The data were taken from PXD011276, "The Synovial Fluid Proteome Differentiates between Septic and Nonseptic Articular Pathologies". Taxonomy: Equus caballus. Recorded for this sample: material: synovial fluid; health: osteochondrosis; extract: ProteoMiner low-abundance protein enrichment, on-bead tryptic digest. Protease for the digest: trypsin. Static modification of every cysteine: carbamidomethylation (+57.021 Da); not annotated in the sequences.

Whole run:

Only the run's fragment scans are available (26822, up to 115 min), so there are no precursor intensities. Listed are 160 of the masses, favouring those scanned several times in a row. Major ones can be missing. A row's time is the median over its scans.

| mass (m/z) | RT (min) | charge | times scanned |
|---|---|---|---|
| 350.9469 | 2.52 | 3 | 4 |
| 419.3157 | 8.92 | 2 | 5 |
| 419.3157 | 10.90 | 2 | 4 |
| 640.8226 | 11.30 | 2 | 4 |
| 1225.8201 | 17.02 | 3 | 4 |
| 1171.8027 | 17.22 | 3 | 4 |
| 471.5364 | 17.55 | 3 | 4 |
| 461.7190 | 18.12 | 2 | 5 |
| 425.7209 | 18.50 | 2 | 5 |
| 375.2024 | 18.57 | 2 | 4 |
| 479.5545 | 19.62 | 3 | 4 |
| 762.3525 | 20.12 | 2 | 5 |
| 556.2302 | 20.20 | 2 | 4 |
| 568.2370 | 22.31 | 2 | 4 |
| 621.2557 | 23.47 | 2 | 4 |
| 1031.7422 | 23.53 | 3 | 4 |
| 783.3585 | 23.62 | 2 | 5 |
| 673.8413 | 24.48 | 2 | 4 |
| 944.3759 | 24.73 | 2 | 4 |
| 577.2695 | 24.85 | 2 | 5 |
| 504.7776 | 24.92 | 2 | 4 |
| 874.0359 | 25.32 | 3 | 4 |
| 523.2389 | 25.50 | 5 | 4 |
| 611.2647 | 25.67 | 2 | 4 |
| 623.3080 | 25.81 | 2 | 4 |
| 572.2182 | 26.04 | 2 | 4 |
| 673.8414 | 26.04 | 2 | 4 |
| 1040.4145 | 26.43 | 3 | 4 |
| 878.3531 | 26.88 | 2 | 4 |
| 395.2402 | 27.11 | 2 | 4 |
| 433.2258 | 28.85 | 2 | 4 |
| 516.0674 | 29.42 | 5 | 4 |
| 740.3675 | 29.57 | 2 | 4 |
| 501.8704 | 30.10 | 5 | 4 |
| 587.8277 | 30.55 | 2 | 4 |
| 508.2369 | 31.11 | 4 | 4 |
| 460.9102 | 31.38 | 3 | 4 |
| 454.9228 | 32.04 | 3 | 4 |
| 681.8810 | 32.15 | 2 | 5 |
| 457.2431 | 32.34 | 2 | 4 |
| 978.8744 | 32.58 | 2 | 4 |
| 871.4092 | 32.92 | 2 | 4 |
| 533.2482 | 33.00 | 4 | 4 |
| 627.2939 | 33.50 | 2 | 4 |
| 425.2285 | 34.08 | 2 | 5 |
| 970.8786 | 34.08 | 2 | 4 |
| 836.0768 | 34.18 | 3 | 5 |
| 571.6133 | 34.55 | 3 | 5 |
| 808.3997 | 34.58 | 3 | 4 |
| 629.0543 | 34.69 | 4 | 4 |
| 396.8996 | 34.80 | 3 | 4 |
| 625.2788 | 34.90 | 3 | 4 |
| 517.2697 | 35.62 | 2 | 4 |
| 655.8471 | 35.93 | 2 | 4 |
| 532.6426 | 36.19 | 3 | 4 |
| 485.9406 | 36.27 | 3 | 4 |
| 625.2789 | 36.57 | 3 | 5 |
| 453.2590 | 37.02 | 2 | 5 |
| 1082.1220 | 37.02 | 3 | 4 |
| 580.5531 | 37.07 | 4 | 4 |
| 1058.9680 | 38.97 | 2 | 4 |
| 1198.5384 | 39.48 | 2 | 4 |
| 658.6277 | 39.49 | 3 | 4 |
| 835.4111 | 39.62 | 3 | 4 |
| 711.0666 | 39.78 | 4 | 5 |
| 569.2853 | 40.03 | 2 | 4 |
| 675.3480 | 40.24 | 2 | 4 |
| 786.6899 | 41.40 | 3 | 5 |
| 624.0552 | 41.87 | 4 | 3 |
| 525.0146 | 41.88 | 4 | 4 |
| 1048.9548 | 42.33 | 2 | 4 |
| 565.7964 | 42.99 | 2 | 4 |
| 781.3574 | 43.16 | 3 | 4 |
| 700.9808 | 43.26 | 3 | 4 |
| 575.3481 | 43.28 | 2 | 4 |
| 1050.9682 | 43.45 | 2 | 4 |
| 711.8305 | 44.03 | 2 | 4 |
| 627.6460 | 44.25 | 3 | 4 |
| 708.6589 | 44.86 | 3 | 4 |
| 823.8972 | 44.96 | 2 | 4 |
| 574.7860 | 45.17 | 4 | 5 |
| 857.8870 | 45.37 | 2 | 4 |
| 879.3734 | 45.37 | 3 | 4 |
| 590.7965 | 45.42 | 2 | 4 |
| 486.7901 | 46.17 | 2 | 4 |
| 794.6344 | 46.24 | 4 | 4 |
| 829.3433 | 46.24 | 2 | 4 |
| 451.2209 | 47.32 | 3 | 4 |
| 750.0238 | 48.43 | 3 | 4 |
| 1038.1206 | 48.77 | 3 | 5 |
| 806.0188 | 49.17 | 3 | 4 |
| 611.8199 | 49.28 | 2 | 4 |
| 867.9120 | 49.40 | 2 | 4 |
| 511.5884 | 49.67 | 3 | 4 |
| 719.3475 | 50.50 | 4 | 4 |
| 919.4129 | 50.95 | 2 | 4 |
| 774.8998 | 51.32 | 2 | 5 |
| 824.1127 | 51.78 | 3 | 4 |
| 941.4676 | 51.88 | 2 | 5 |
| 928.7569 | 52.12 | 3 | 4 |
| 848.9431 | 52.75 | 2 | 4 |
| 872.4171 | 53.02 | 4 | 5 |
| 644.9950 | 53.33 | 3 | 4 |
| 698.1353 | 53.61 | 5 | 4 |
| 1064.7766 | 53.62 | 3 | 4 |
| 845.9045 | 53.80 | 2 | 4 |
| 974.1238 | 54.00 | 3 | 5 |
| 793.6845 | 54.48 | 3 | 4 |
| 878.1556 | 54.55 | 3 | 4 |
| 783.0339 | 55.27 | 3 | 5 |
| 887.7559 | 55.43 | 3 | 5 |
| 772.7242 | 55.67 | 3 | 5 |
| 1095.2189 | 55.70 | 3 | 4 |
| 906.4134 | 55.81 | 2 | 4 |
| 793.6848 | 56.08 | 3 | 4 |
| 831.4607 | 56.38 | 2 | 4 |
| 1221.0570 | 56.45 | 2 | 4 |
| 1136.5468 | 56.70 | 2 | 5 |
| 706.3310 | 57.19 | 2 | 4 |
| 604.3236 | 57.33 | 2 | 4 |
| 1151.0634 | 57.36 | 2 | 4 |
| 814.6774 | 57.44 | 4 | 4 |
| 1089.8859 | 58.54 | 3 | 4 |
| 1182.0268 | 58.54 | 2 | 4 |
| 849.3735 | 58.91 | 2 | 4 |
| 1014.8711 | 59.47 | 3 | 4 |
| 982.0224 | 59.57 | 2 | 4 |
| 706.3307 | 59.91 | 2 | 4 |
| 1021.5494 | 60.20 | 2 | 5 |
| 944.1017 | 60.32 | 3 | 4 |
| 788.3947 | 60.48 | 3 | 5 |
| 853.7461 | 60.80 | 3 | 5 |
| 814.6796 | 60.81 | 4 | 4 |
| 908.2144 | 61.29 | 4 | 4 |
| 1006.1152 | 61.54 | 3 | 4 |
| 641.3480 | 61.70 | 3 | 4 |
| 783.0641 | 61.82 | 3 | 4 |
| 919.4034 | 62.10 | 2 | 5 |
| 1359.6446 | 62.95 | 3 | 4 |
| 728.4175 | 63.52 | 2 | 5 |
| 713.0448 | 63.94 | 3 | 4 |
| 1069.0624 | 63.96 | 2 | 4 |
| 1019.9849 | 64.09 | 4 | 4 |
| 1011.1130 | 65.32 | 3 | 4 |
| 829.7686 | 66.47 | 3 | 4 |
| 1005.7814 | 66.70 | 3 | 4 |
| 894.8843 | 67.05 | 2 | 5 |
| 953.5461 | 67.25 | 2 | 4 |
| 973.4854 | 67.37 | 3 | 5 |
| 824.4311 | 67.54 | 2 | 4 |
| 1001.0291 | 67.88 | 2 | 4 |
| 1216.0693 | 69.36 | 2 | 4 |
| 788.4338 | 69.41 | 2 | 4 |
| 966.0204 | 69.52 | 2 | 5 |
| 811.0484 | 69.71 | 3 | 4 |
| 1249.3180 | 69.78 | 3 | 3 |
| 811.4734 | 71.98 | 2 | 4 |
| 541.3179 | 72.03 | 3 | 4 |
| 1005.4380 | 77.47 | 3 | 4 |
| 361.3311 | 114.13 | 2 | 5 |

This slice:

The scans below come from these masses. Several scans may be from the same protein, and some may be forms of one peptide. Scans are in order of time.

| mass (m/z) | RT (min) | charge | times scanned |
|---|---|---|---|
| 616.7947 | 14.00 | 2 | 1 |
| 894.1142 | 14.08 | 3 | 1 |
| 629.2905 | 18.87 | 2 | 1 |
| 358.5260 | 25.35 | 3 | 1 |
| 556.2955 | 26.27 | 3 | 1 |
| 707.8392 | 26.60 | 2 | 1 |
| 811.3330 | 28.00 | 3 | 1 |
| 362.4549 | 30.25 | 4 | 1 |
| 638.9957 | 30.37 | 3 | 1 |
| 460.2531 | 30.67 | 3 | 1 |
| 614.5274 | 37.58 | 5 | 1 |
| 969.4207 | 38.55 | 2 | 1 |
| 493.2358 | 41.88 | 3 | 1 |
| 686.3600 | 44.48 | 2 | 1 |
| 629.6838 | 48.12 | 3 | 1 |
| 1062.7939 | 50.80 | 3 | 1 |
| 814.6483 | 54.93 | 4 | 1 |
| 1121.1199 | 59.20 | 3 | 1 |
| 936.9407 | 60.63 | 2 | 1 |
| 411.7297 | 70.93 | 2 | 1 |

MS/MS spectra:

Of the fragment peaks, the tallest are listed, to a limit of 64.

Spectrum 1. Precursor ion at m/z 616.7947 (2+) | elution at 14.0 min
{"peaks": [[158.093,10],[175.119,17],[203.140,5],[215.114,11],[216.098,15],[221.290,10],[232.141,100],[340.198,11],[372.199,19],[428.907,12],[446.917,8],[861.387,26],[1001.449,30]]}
Proposed sequence: SQRPLCGSDGR - 90%
Source protein: Kazal type serine peptidase inhibitor domain 1 (KAZALD1, A0A9L0RZB1)
Fragment assignments: 158.09 is y1-NH3+ | 175.12 is y1+ | 215.11 is y2-NH3+ | 216.10 is b2+ | 232.14 is y2+ | 372.20 is b3+ | 861.39 is y8+ | 1001.45 is b9+

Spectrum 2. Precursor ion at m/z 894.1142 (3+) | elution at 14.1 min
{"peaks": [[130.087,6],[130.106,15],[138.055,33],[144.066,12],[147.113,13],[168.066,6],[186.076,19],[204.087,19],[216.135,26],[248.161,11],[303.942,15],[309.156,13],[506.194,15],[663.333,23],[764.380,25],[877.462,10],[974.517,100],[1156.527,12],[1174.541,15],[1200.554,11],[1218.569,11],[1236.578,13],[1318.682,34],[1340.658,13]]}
Proposed sequence: unidentified

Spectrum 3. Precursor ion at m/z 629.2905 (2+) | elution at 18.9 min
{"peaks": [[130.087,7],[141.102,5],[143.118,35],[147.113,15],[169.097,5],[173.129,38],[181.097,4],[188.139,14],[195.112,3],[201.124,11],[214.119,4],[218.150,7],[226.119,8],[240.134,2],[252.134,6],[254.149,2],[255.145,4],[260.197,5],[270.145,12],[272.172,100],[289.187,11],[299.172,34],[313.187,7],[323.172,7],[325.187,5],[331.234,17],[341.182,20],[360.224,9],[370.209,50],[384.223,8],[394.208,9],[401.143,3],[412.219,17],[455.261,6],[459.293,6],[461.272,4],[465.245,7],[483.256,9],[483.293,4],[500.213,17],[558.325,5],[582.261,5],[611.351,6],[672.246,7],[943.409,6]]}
Proposed sequence: TVNPQDDTDPR - 90%
Source protein: ADAM metallopeptidase with thrombospondin type 1 motif 13 (ADAMTS13, A0A9L0SAN3)
Fragment assignments: 173.13 is a2+ | 201.12 is b2+ | 255.15 is y2-NH3+ | 272.17 is y2+ | 384.22 is a4+ | 394.21 is b4-H2O+ | 412.22 is b4+ | 672.25 is internal-PQDDTD | 943.41 is y8+

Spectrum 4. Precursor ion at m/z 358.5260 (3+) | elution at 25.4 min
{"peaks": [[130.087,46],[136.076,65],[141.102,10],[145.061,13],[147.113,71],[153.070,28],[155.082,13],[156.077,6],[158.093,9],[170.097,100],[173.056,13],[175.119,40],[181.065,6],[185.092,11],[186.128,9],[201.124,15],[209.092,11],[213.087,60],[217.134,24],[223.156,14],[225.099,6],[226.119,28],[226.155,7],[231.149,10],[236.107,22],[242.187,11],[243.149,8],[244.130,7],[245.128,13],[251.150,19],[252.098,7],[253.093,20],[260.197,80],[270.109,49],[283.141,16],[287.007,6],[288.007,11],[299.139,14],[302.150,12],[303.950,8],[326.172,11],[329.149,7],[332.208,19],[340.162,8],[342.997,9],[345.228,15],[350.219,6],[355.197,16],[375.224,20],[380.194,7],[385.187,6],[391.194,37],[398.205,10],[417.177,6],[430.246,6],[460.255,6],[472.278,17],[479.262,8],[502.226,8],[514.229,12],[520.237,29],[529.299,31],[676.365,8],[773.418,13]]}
Proposed sequence: GDKPFGPDLK - 99%
Source protein: Serpin family F member 2 (SERPINF2, A0A9L0TER8)
Fragment assignments: 130.09 is y1-NH3+ | 145.06 is a2+ | 147.11 is y1+ | 173.06 is b2+ | 242.19 is y2-H2O+ | 260.20 is y2+ | 270.11 is internal-GPD | 283.14 is b3-H2O+ | 302.15 is internal-PFG | 326.17 is internal-PDL | 375.22 is y3+ | 380.19 is b4-H2O+ | 398.21 is b4+ | 417.18 is internal-FGPD | 430.25 is internal-KPFG | 472.28 is y4+ | 514.23 is internal-PFGPD | 529.30 is y5+ | 676.37 is y6+ | 773.42 is y7+

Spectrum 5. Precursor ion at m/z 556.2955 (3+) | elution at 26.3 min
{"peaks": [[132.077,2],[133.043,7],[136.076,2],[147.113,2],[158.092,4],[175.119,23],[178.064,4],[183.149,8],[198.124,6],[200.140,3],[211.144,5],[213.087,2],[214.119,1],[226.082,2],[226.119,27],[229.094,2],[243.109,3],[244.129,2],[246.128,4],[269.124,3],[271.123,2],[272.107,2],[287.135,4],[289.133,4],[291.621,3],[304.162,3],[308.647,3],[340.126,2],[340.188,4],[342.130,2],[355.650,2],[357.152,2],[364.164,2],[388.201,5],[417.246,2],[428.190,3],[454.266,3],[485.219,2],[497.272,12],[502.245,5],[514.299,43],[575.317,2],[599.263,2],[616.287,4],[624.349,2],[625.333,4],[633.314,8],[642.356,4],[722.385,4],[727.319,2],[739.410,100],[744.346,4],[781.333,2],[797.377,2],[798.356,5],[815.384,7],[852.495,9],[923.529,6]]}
Proposed sequence: CKVNNQALPQPIER - 99%
Source protein: Immunoglobulin heavy constant mu (IGHM, A0A3Q2I9S7)
Fragment assignments: 133.04 is a1+ | 158.09 is y1-NH3+ | 175.12 is y1+ | 183.15 is internal-LP-CO | 198.12 is internal-PQ-CO | 211.14 is internal-LP | 214.12 is internal-VN | 226.12 is internal-PQ | 229.09 is internal-NN | 243.11 is internal-NQ | 271.12 is b2-H2O+ | 272.11 is b2-NH3+ | 287.14 is y2-NH3+ | 289.13 is b2+ | 304.16 is y2+ | 308.65 is b5++ | 340.19 is internal-PIE | 357.15 is internal-NNQ | 364.16 is b6-NH3++ | 388.20 is b3+ | 417.25 is y3+ | 428.19 is internal-NNQA | 485.22 is b4-NH3+ | 497.27 is y4-NH3+ | 502.25 is b4+ | 514.30 is y4+ | 599.26 is b5-NH3+ | 616.29 is b5+ | 624.35 is y5-H2O+ | 625.33 is y5-NH3+ | 642.36 is y5+ | 722.39 is y6-NH3+ | 727.32 is b6-NH3+ | 739.41 is y6+ | 744.35 is b6+ | 797.38 is b7-H2O+ | 798.36 is b7-NH3+ | 815.38 is b7+ | 852.50 is y7+ | 923.53 is y8+

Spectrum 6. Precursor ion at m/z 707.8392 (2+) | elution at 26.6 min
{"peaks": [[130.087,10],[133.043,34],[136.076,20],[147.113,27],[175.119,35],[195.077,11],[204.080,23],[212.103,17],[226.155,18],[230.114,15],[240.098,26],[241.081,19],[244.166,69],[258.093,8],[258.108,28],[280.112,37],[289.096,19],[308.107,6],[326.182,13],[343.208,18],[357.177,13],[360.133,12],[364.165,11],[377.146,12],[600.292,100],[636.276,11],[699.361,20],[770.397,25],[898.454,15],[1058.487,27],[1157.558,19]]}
Proposed sequence: QEVCQAVPCPAR - 90%
Source protein: ADAM metallopeptidase with thrombospondin type 1 motif 13 (ADAMTS13, A0A9L0SAN3)
Fragment assignments: 133.04 is C(cam) immonium | 175.12 is y1+ | 230.11 is a2+ | 240.10 is b2-H2O+ | 241.08 is b2-NH3+ | 258.09 is internal-PC | 258.11 is b2+ | 289.10 is internal-CQ | 326.18 is y3-NH3+ | 343.21 is y3+ | 357.18 is b3+ | 360.13 is internal-CQA | 600.29 is y5+ | 699.36 is y6+ | 770.40 is y7+ | 898.45 is y8+ | 1058.49 is y9+ | 1157.56 is y10+

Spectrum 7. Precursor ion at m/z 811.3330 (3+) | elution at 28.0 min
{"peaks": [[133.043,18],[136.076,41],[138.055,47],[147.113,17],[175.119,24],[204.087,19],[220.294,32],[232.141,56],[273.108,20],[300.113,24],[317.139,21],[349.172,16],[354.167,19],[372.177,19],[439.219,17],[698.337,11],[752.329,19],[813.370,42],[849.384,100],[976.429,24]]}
Proposed sequence: CRPGAGVDYSCECAPGYQGDGR - 90%
Source protein: Nidogen 2 (NID2, F6VYL1)
Fragment assignments: 133.04 is a1+ | 136.08 is Y immonium | 175.12 is y1+ | 232.14 is y2+ | 300.11 is b2-NH3+ | 317.14 is b2+ | 698.34 is b7+ | 752.33 is y7+ | 813.37 is b8+ | 849.38 is y8+ | 976.43 is b9+

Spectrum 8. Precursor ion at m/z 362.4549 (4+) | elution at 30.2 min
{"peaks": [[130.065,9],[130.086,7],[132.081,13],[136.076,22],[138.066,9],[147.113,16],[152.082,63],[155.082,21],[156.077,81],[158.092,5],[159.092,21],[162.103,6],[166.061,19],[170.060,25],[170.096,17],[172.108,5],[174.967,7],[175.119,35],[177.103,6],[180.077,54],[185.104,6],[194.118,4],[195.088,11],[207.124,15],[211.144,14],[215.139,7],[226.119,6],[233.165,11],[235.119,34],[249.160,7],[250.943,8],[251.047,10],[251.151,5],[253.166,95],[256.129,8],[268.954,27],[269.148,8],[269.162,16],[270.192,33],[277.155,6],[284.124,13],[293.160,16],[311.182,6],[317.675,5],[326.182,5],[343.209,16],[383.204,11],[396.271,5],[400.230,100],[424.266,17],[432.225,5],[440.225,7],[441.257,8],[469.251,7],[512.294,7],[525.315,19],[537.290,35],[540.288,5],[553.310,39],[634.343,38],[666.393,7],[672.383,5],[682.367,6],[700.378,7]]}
Proposed sequence: LRPGELFPHGPAR - 99%
Source protein: Nidogen 2 (NID2, F6VYL1)
Fragment assignments: 158.09 is y1-NH3+ | 172.11 is y3++ | 175.12 is y1+ | 226.12 is internal-GPA | 253.17 is b2-NH3+ | 269.15 is y5++ | 270.19 is b2+ | 277.16 is b5++ | 284.12 is internal-PGE | 311.18 is internal-RPG | 317.68 is y6++ | 326.18 is y3-NH3+ | 343.21 is y3+ | 383.20 is y4-NH3+ | 396.27 is a4+ | 400.23 is y4+ | 424.27 is b4+ | 440.23 is internal-RPGE | 525.32 is a5+ | 537.29 is y5+ | 553.31 is b5+ | 634.34 is y6+ | 666.39 is b6+

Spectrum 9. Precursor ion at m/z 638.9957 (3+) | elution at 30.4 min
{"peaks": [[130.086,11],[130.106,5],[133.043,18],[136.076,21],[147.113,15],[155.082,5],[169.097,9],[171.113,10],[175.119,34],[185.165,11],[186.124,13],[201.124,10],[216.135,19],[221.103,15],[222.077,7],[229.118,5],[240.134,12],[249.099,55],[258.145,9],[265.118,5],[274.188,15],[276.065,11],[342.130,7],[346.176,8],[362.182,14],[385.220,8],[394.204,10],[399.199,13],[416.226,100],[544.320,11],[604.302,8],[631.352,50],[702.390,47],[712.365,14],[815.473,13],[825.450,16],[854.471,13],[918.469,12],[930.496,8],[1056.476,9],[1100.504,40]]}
Proposed sequence: TPVREELCDLASKPGSR - 99%
Source protein: ADAM metallopeptidase with thrombospondin type 1 motif 13 (ADAMTS13, A0A9L0SAN3)
Fragment assignments: 133.04 is C(cam) immonium | 155.08 is internal-PG | 171.11 is a2+ | 175.12 is y1+ | 201.12 is internal-DL-CO | 216.14 is internal-SK | 229.12 is internal-DL | 276.07 is internal-CD | 385.22 is internal-VRE | 399.20 is y4-NH3+ | 416.23 is y4+ | 544.32 is y5+ | 631.35 is y6+ | 702.39 is y7+ | 712.37 is b6+ | 815.47 is y8+ | 825.45 is b7+ | 930.50 is y9+ | 1100.50 is b9+

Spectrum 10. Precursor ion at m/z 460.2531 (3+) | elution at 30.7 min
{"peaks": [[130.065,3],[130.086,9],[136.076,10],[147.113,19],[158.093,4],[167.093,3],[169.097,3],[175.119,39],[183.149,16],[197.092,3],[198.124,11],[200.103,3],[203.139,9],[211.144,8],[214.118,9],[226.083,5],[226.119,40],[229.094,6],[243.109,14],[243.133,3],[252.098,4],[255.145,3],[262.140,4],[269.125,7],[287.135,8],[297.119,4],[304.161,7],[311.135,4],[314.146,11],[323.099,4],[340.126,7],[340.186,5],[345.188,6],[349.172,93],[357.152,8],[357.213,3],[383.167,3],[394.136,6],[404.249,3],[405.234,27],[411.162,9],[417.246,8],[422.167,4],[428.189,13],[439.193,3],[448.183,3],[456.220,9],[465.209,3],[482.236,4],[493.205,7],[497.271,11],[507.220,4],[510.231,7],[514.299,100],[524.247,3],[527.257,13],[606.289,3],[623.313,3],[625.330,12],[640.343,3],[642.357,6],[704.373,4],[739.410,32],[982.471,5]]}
Compared with scan 5, this peptide measures about 288.13 Da lighter. Shared peaks include that scan's y1+, y2+, y3+, y4+, y5+ and y6+. Moved by the same mass: scan 5's b4+ to 214.12 (b2+ here), b6+ to 456.22 (b4+ here), b7+ to 527.26 (b5+ here).
Proposed sequence: VNNQALPQPIER - 99%
Source protein: Immunoglobulin heavy constant mu (IGHM, A0A3Q2I9S7)
Fragment assignments: 158.09 is y1-NH3+ | 175.12 is y1+ | 183.15 is internal-LP-CO | 197.09 is b2-NH3+ | 198.12 is internal-PQ-CO | 200.10 is internal-QA | 211.14 is internal-LP | 214.12 is b2+ | 226.12 is internal-PQ | 229.09 is internal-NN | 243.11 is internal-NQ | 243.13 is internal-IE | 287.14 is y2-NH3+ | 304.16 is y2+ | 311.14 is b3-NH3+ | 314.15 is internal-NQA | 340.19 is internal-PIE | 357.15 is internal-NNQ | 417.25 is y3+ | 428.19 is internal-NNQA | 439.19 is b4-NH3+ | 456.22 is b4+ | 497.27 is y4-NH3+ | 510.23 is b5-NH3+ | 514.30 is y4+ | 527.26 is b5+ | 623.31 is b6-NH3+ | 625.33 is y5-NH3+ | 640.34 is b6+ | 642.36 is y5+ | 739.41 is y6+

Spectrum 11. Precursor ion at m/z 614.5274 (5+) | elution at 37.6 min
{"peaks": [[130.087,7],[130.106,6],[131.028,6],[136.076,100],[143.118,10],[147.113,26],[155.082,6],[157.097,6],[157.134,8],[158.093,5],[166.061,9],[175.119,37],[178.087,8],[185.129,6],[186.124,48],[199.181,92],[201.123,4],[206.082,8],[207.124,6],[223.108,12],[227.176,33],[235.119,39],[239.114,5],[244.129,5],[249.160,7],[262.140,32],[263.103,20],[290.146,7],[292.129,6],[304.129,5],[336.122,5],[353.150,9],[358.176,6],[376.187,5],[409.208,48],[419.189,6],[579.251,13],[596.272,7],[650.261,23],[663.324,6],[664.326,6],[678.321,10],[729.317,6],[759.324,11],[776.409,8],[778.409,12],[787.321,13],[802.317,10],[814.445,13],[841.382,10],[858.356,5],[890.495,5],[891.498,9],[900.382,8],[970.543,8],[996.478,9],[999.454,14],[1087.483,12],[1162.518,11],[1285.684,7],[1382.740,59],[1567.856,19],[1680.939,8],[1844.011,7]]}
Proposed sequence: LLASYPHTQDVYIGKPSLDRPIQATER - 90%
Source protein: O-fucosylpeptide 3-beta-N-acetylglucosaminyltransferase (LFNG, A0A3Q2LTJ8)
Fragment assignments: 136.08 is Y immonium | 158.09 is y1-NH3+ | 175.12 is y1+ | 199.18 is a2+ | 227.18 is b2+ | 579.25 is internal-PHTQD | 678.32 is internal-PHTQDV | 814.45 is y7+ | 970.54 is y8+ | 1285.68 is y11+ | 1382.74 is y12+ | 1567.86 is y14+ | 1680.94 is y15+ | 1844.01 is y16+

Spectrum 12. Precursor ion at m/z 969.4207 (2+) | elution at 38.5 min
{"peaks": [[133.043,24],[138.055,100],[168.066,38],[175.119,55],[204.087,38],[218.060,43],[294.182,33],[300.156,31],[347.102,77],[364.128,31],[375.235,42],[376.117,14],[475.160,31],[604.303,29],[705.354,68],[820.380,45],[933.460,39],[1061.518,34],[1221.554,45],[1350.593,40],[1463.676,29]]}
Proposed sequence: CGEQLECQLDTGGDLSR - 99%
Source protein: Kazal type serine peptidase inhibitor domain 1 (KAZALD1, A0A9L0RZB1)
Fragment assignments: 133.04 is a1+ | 175.12 is y1+ | 218.06 is b2+ | 347.10 is b3+ | 375.24 is y3+ | 475.16 is b4+ | 604.30 is y6+ | 705.35 is y7+ | 820.38 is y8+ | 933.46 is y9+ | 1061.52 is y10+ | 1221.55 is y11+ | 1350.59 is y12+ | 1463.68 is y13+

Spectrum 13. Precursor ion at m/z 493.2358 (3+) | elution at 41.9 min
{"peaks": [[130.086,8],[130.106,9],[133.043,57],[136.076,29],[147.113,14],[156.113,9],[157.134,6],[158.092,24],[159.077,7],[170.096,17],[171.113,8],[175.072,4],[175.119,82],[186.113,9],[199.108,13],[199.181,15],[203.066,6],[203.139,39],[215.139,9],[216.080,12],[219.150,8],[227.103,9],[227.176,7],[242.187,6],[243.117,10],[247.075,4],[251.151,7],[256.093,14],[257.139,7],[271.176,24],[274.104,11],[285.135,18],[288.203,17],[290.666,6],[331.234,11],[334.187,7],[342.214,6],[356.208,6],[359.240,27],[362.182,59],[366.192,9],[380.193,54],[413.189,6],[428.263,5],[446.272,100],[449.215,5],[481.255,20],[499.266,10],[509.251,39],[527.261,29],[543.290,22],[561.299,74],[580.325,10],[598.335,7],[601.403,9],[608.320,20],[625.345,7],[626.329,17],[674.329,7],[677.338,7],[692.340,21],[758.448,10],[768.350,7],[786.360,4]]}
Proposed sequence: ELHFVCMDSALR - 99%
Source protein: ADAM metallopeptidase with thrombospondin type 1 motif 13 (ADAMTS13, A0A9L0SAN3)
Fragment assignments: 133.04 is C(cam) immonium | 158.09 is y1-NH3+ | 159.08 is internal-SA | 175.07 is internal-DS-CO | 175.12 is y1+ | 203.07 is internal-DS | 215.14 is a2+ | 247.08 is internal-MD | 251.15 is internal-LH | 256.09 is internal-DSA-H2O | 257.14 is internal-HF-CO | 271.18 is y2-NH3+ | 274.10 is internal-DSA | 285.14 is internal-HF | 288.20 is y2+ | 342.21 is y3-NH3+ | 359.24 is y3+ | 362.18 is b3-H2O+ | 380.19 is b3+ | 428.26 is y4-H2O+ | 446.27 is y4+ | 499.27 is a4+ | 509.25 is b4-H2O+ | 527.26 is b4+ | 543.29 is y5-H2O+ | 561.30 is y5+ | 598.34 is a5+ | 608.32 is b5-H2O+ | 626.33 is b5+ | 674.33 is y6-H2O+ | 692.34 is y6+ | 768.35 is b6-H2O+ | 786.36 is b6+

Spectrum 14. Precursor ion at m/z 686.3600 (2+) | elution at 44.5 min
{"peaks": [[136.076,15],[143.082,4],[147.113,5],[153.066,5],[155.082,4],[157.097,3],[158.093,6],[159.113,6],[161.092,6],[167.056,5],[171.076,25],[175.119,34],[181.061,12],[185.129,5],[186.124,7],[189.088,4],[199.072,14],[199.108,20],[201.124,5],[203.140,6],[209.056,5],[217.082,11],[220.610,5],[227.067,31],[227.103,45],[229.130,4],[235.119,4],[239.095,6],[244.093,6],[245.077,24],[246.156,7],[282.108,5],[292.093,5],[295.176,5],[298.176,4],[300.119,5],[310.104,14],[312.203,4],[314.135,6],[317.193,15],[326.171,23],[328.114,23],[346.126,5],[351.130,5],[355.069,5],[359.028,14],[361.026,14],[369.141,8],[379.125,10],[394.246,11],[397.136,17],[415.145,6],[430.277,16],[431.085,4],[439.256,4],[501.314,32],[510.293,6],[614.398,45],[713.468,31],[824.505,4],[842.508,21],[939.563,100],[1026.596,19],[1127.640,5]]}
Proposed sequence: EDTSPEVLALAAR - 99%
Source protein: Nidogen 2 (NID2, F6VYL1)
Fragment assignments: 143.08 is internal-AA | 158.09 is y1-NH3+ | 161.09 is internal-TS-CO | 171.08 is internal-TS-H2O | 175.12 is y1+ | 185.13 is internal-LA | 189.09 is internal-TS | 199.11 is internal-PE-CO | 217.08 is a2+ | 227.07 is b2-H2O+ | 227.10 is internal-PE | 229.13 is y2-NH3+ | 245.08 is b2+ | 246.16 is y2+ | 314.14 is internal-SPE | 317.19 is y3+ | 326.17 is internal-PEV | 328.11 is b3-H2O+ | 346.13 is b3+ | 415.15 is b4-H2O+ | 430.28 is y4+ | 439.26 is internal-PEVL | 501.31 is y5+ | 510.29 is internal-PEVLA | 614.40 is y6+ | 713.47 is y7+ | 824.51 is y8-H2O+ | 842.51 is y8+ | 939.56 is y9+ | 1026.60 is y10+ | 1127.64 is y11+

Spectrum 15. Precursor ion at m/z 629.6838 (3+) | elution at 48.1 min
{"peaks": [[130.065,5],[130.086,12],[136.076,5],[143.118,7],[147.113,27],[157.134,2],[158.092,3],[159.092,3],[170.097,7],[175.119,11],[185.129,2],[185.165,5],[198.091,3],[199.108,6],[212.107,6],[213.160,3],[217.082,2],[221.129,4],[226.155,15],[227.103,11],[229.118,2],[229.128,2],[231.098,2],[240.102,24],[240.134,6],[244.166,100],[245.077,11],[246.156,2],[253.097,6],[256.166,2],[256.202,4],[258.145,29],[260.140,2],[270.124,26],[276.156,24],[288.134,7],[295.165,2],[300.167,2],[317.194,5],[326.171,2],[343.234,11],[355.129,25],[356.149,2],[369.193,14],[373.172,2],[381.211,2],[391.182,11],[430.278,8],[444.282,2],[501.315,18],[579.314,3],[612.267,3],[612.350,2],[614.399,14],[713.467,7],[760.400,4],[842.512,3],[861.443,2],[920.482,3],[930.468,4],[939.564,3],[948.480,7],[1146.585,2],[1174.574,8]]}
Against scan 14, this peptide measures about 515.32 Da heavier. Recurring here: scan 14's y2+, y3+, y4+, y5+, y6+, y7+, y8+ and y9+. Moved by the same mass: scan 14's b2+ to 760.40 (b6+ here), b3+ to 861.44 (b7+ here).
Proposed sequence: VLFREDTSPEVLALAAR - 99%
Source protein: Nidogen 2 (NID2, F6VYL1)
Fragment assignments: 158.09 is y1-NH3+ | 175.12 is y1+ | 185.17 is a2+ | 213.16 is b2+ | 229.13 is y2-NH3+ | 246.16 is y2+ | 300.17 is y3-NH3+ | 317.19 is y3+ | 430.28 is y4+ | 501.32 is y5+ | 614.40 is y6+ | 713.47 is y7+ | 760.40 is b6+ | 842.51 is y8+ | 861.44 is b7+ | 920.48 is a8+ | 930.47 is b8-H2O+ | 939.56 is y9+ | 948.48 is b8+ | 1146.59 is a10+ | 1174.57 is b10+

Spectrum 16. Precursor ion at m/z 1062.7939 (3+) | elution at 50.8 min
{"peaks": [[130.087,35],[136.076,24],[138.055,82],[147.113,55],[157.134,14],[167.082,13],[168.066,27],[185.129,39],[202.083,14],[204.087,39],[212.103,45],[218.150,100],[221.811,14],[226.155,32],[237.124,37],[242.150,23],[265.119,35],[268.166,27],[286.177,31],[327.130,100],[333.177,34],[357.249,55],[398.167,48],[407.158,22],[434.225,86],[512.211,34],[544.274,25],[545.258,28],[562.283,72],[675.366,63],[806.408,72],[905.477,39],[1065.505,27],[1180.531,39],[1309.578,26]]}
Proposed sequence: ALTYENWGSGEPNDANSAEDCVMLQTDAK - 90%
Source protein: Mannose-binding protein C (MBL2, F7CI62)
Fragment assignments: 130.09 is y1-NH3+ | 136.08 is Y immonium | 147.11 is y1+ | 157.13 is a2+ | 185.13 is b2+ | 202.08 is internal-NS | 212.10 is internal-PN | 218.15 is y2+ | 237.12 is internal-TY-CO | 242.15 is internal-LQ | 265.12 is internal-TY | 268.17 is b3-H2O+ | 286.18 is b3+ | 327.13 is internal-PND | 333.18 is y3+ | 398.17 is internal-GEPN | 407.16 is internal-YEN | 434.23 is y4+ | 512.21 is internal-PNDAN | 544.27 is y5-H2O+ | 545.26 is y5-NH3+ | 562.28 is y5+ | 675.37 is y6+ | 806.41 is y7+ | 905.48 is y8+ | 1065.51 is y9+ | 1180.53 is y10+ | 1309.58 is y11+

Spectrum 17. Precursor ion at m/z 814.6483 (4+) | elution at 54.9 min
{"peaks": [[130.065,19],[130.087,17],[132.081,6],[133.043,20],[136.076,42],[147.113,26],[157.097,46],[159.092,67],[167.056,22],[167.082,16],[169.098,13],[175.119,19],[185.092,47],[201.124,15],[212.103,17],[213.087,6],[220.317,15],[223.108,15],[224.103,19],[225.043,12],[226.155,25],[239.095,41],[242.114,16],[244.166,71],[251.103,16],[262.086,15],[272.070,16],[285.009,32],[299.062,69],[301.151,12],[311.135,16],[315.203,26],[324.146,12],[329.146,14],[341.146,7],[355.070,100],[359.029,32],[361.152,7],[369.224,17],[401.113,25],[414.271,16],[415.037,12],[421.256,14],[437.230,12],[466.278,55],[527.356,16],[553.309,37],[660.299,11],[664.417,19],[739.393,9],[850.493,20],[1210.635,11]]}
Proposed sequence: PSGSFTTPNWPDRDYPAGVTCVWHIVAPK - 90%
Source protein: Procollagen C-endopeptidase enhancer 2 (PCOLCE2, A0A5F5PKQ8)
Fragment assignments: 130.09 is y1-NH3+ | 133.04 is C(cam) immonium | 136.08 is Y immonium | 147.11 is y1+ | 157.10 is a2+ | 159.09 is W immonium | 167.08 is b2-H2O+ | 169.10 is internal-PA | 185.09 is b2+ | 201.12 is internal-VT | 212.10 is internal-PN | 213.09 is internal-PD | 224.10 is b3-H2O+ | 226.16 is y2-H2O+ | 242.11 is b3+ | 244.17 is y2+ | 262.09 is internal-TC | 301.15 is a4+ | 311.14 is b4-H2O+ | 315.20 is y3+ | 324.15 is internal-WH | 329.15 is b4+ | 361.15 is internal-VTC | 414.27 is y4+ | 421.26 is internal-HIVA | 437.23 is internal-WHI | 527.36 is y5+ | 660.30 is b7-H2O+ | 664.42 is y6+ | 850.49 is y7+ | 1210.64 is y10+

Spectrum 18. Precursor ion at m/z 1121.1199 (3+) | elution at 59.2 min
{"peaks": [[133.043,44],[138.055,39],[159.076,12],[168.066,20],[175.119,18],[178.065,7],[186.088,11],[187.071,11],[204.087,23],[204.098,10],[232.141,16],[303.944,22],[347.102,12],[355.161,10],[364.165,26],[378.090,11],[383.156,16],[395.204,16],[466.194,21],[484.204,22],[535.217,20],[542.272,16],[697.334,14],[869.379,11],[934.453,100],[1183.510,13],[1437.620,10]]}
Proposed sequence: DACGCCWECANLEGQLCDLDPSAHFYGR - 90%
Source protein: Kazal type serine peptidase inhibitor domain 1 (KAZALD1, A0A9L0RZB1)
Fragment assignments: 133.04 is C(cam) immonium | 159.08 is a2+ | 175.12 is y1+ | 187.07 is b2+ | 232.14 is y2+ | 347.10 is b3+ | 378.09 is internal-CGC | 395.20 is y3+ | 542.27 is y4+ | 934.45 is y8+ | 1437.62 is y12+

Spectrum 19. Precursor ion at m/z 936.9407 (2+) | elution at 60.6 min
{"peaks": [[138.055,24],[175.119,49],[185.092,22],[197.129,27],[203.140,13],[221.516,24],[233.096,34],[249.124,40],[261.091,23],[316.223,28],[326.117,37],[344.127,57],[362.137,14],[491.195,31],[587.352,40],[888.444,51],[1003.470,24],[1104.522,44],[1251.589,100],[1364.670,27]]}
Proposed sequence: EMTFIFTDGEDEVLAR - 99%
Source protein: O-fucosylpeptide 3-beta-N-acetylglucosaminyltransferase (LFNG, A0A3Q2LTJ8)
Fragment assignments: 175.12 is y1+ | 233.10 is a2+ | 249.12 is internal-TF | 261.09 is b2+ | 344.13 is b3-H2O+ | 362.14 is b3+ | 491.20 is b4-H2O+ | 587.35 is y5+ | 888.44 is y8+ | 1003.47 is y9+ | 1104.52 is y10+ | 1251.59 is y11+ | 1364.67 is y12+

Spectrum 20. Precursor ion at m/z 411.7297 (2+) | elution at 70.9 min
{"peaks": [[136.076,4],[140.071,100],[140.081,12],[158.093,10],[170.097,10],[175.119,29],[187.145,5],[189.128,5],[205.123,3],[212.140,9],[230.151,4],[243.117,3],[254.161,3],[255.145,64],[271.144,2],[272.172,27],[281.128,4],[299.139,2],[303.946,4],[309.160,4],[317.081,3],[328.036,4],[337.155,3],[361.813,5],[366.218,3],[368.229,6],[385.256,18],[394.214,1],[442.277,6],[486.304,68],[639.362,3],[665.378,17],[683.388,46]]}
Proposed sequence: no peptide assigned

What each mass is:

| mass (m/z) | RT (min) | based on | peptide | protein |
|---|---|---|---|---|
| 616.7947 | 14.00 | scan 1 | SQRPLCGSDGR | KAZALD1 |
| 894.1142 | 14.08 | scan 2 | unknown | - |
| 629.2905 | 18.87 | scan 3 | TVNPQDDTDPR | ADAMTS13 |
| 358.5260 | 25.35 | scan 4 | GDKPFGPDLK | SERPINF2 |
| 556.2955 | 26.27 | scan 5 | CKVNNQALPQPIER | IGHM |
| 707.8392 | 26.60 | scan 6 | QEVCQAVPCPAR | ADAMTS13 |
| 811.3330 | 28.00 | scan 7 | CRPGAGVDYSCECAPGYQGDGR | NID2 |
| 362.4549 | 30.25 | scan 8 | LRPGELFPHGPAR | NID2 |
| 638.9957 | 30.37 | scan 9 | TPVREELCDLASKPGSR | ADAMTS13 |
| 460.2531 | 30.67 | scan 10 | VNNQALPQPIER | IGHM |
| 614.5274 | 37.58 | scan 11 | LLASYPHTQDVYIGKPSLDRPIQATER | LFNG |
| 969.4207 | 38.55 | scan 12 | CGEQLECQLDTGGDLSR | KAZALD1 |
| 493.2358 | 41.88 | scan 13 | ELHFVCMDSALR | ADAMTS13 |
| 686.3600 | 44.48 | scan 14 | EDTSPEVLALAAR | NID2 |
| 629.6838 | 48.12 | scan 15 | VLFREDTSPEVLALAAR | NID2 |
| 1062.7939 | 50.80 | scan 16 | ALTYENWGSGEPNDANSAEDCVMLQTDAK | MBL2 |
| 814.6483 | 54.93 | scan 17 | PSGSFTTPNWPDRDYPAGVTCVWHIVAPK | PCOLCE2 |
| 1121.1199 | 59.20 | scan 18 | DACGCCWECANLEGQLCDLDPSAHFYGR | KAZALD1 |
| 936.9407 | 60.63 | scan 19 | EMTFIFTDGEDEVLAR | LFNG |
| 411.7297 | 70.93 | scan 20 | unknown | - |

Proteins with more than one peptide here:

- Scans 1, 12 and 18: 3 peptides of Kazal type serine peptidase inhibitor domain 1 (KAZALD1, A0A9L0RZB1). These scans cover residues 72-116 and 128-138 of its 309 residues.
- Scans 3, 6, 9 and 13: 4 peptides of ADAM metallopeptidase with thrombospondin type 1 motif 13 (ADAMTS13, A0A9L0SAN3). These scans cover residues 295-305 and 1047-1087 of its 1610 residues.
- Scans 5 and 10: 2 peptides of Immunoglobulin heavy constant mu (IGHM, A0A3Q2I9S7). These scans cover residues 237-250 of its 453 residues.
- Scans 7, 8, 14 and 15: 4 peptides of Nidogen 2 (NID2, F6VYL1). These scans cover residues 28-40, 119-135 and 791-812 of its 1388 residues.
- Scans 11 and 19: 2 peptides of O-fucosylpeptide 3-beta-N-acetylglucosaminyltransferase (LFNG, A0A3Q2LTJ8). These scans cover residues 142-157 and 212-238 of its 543 residues.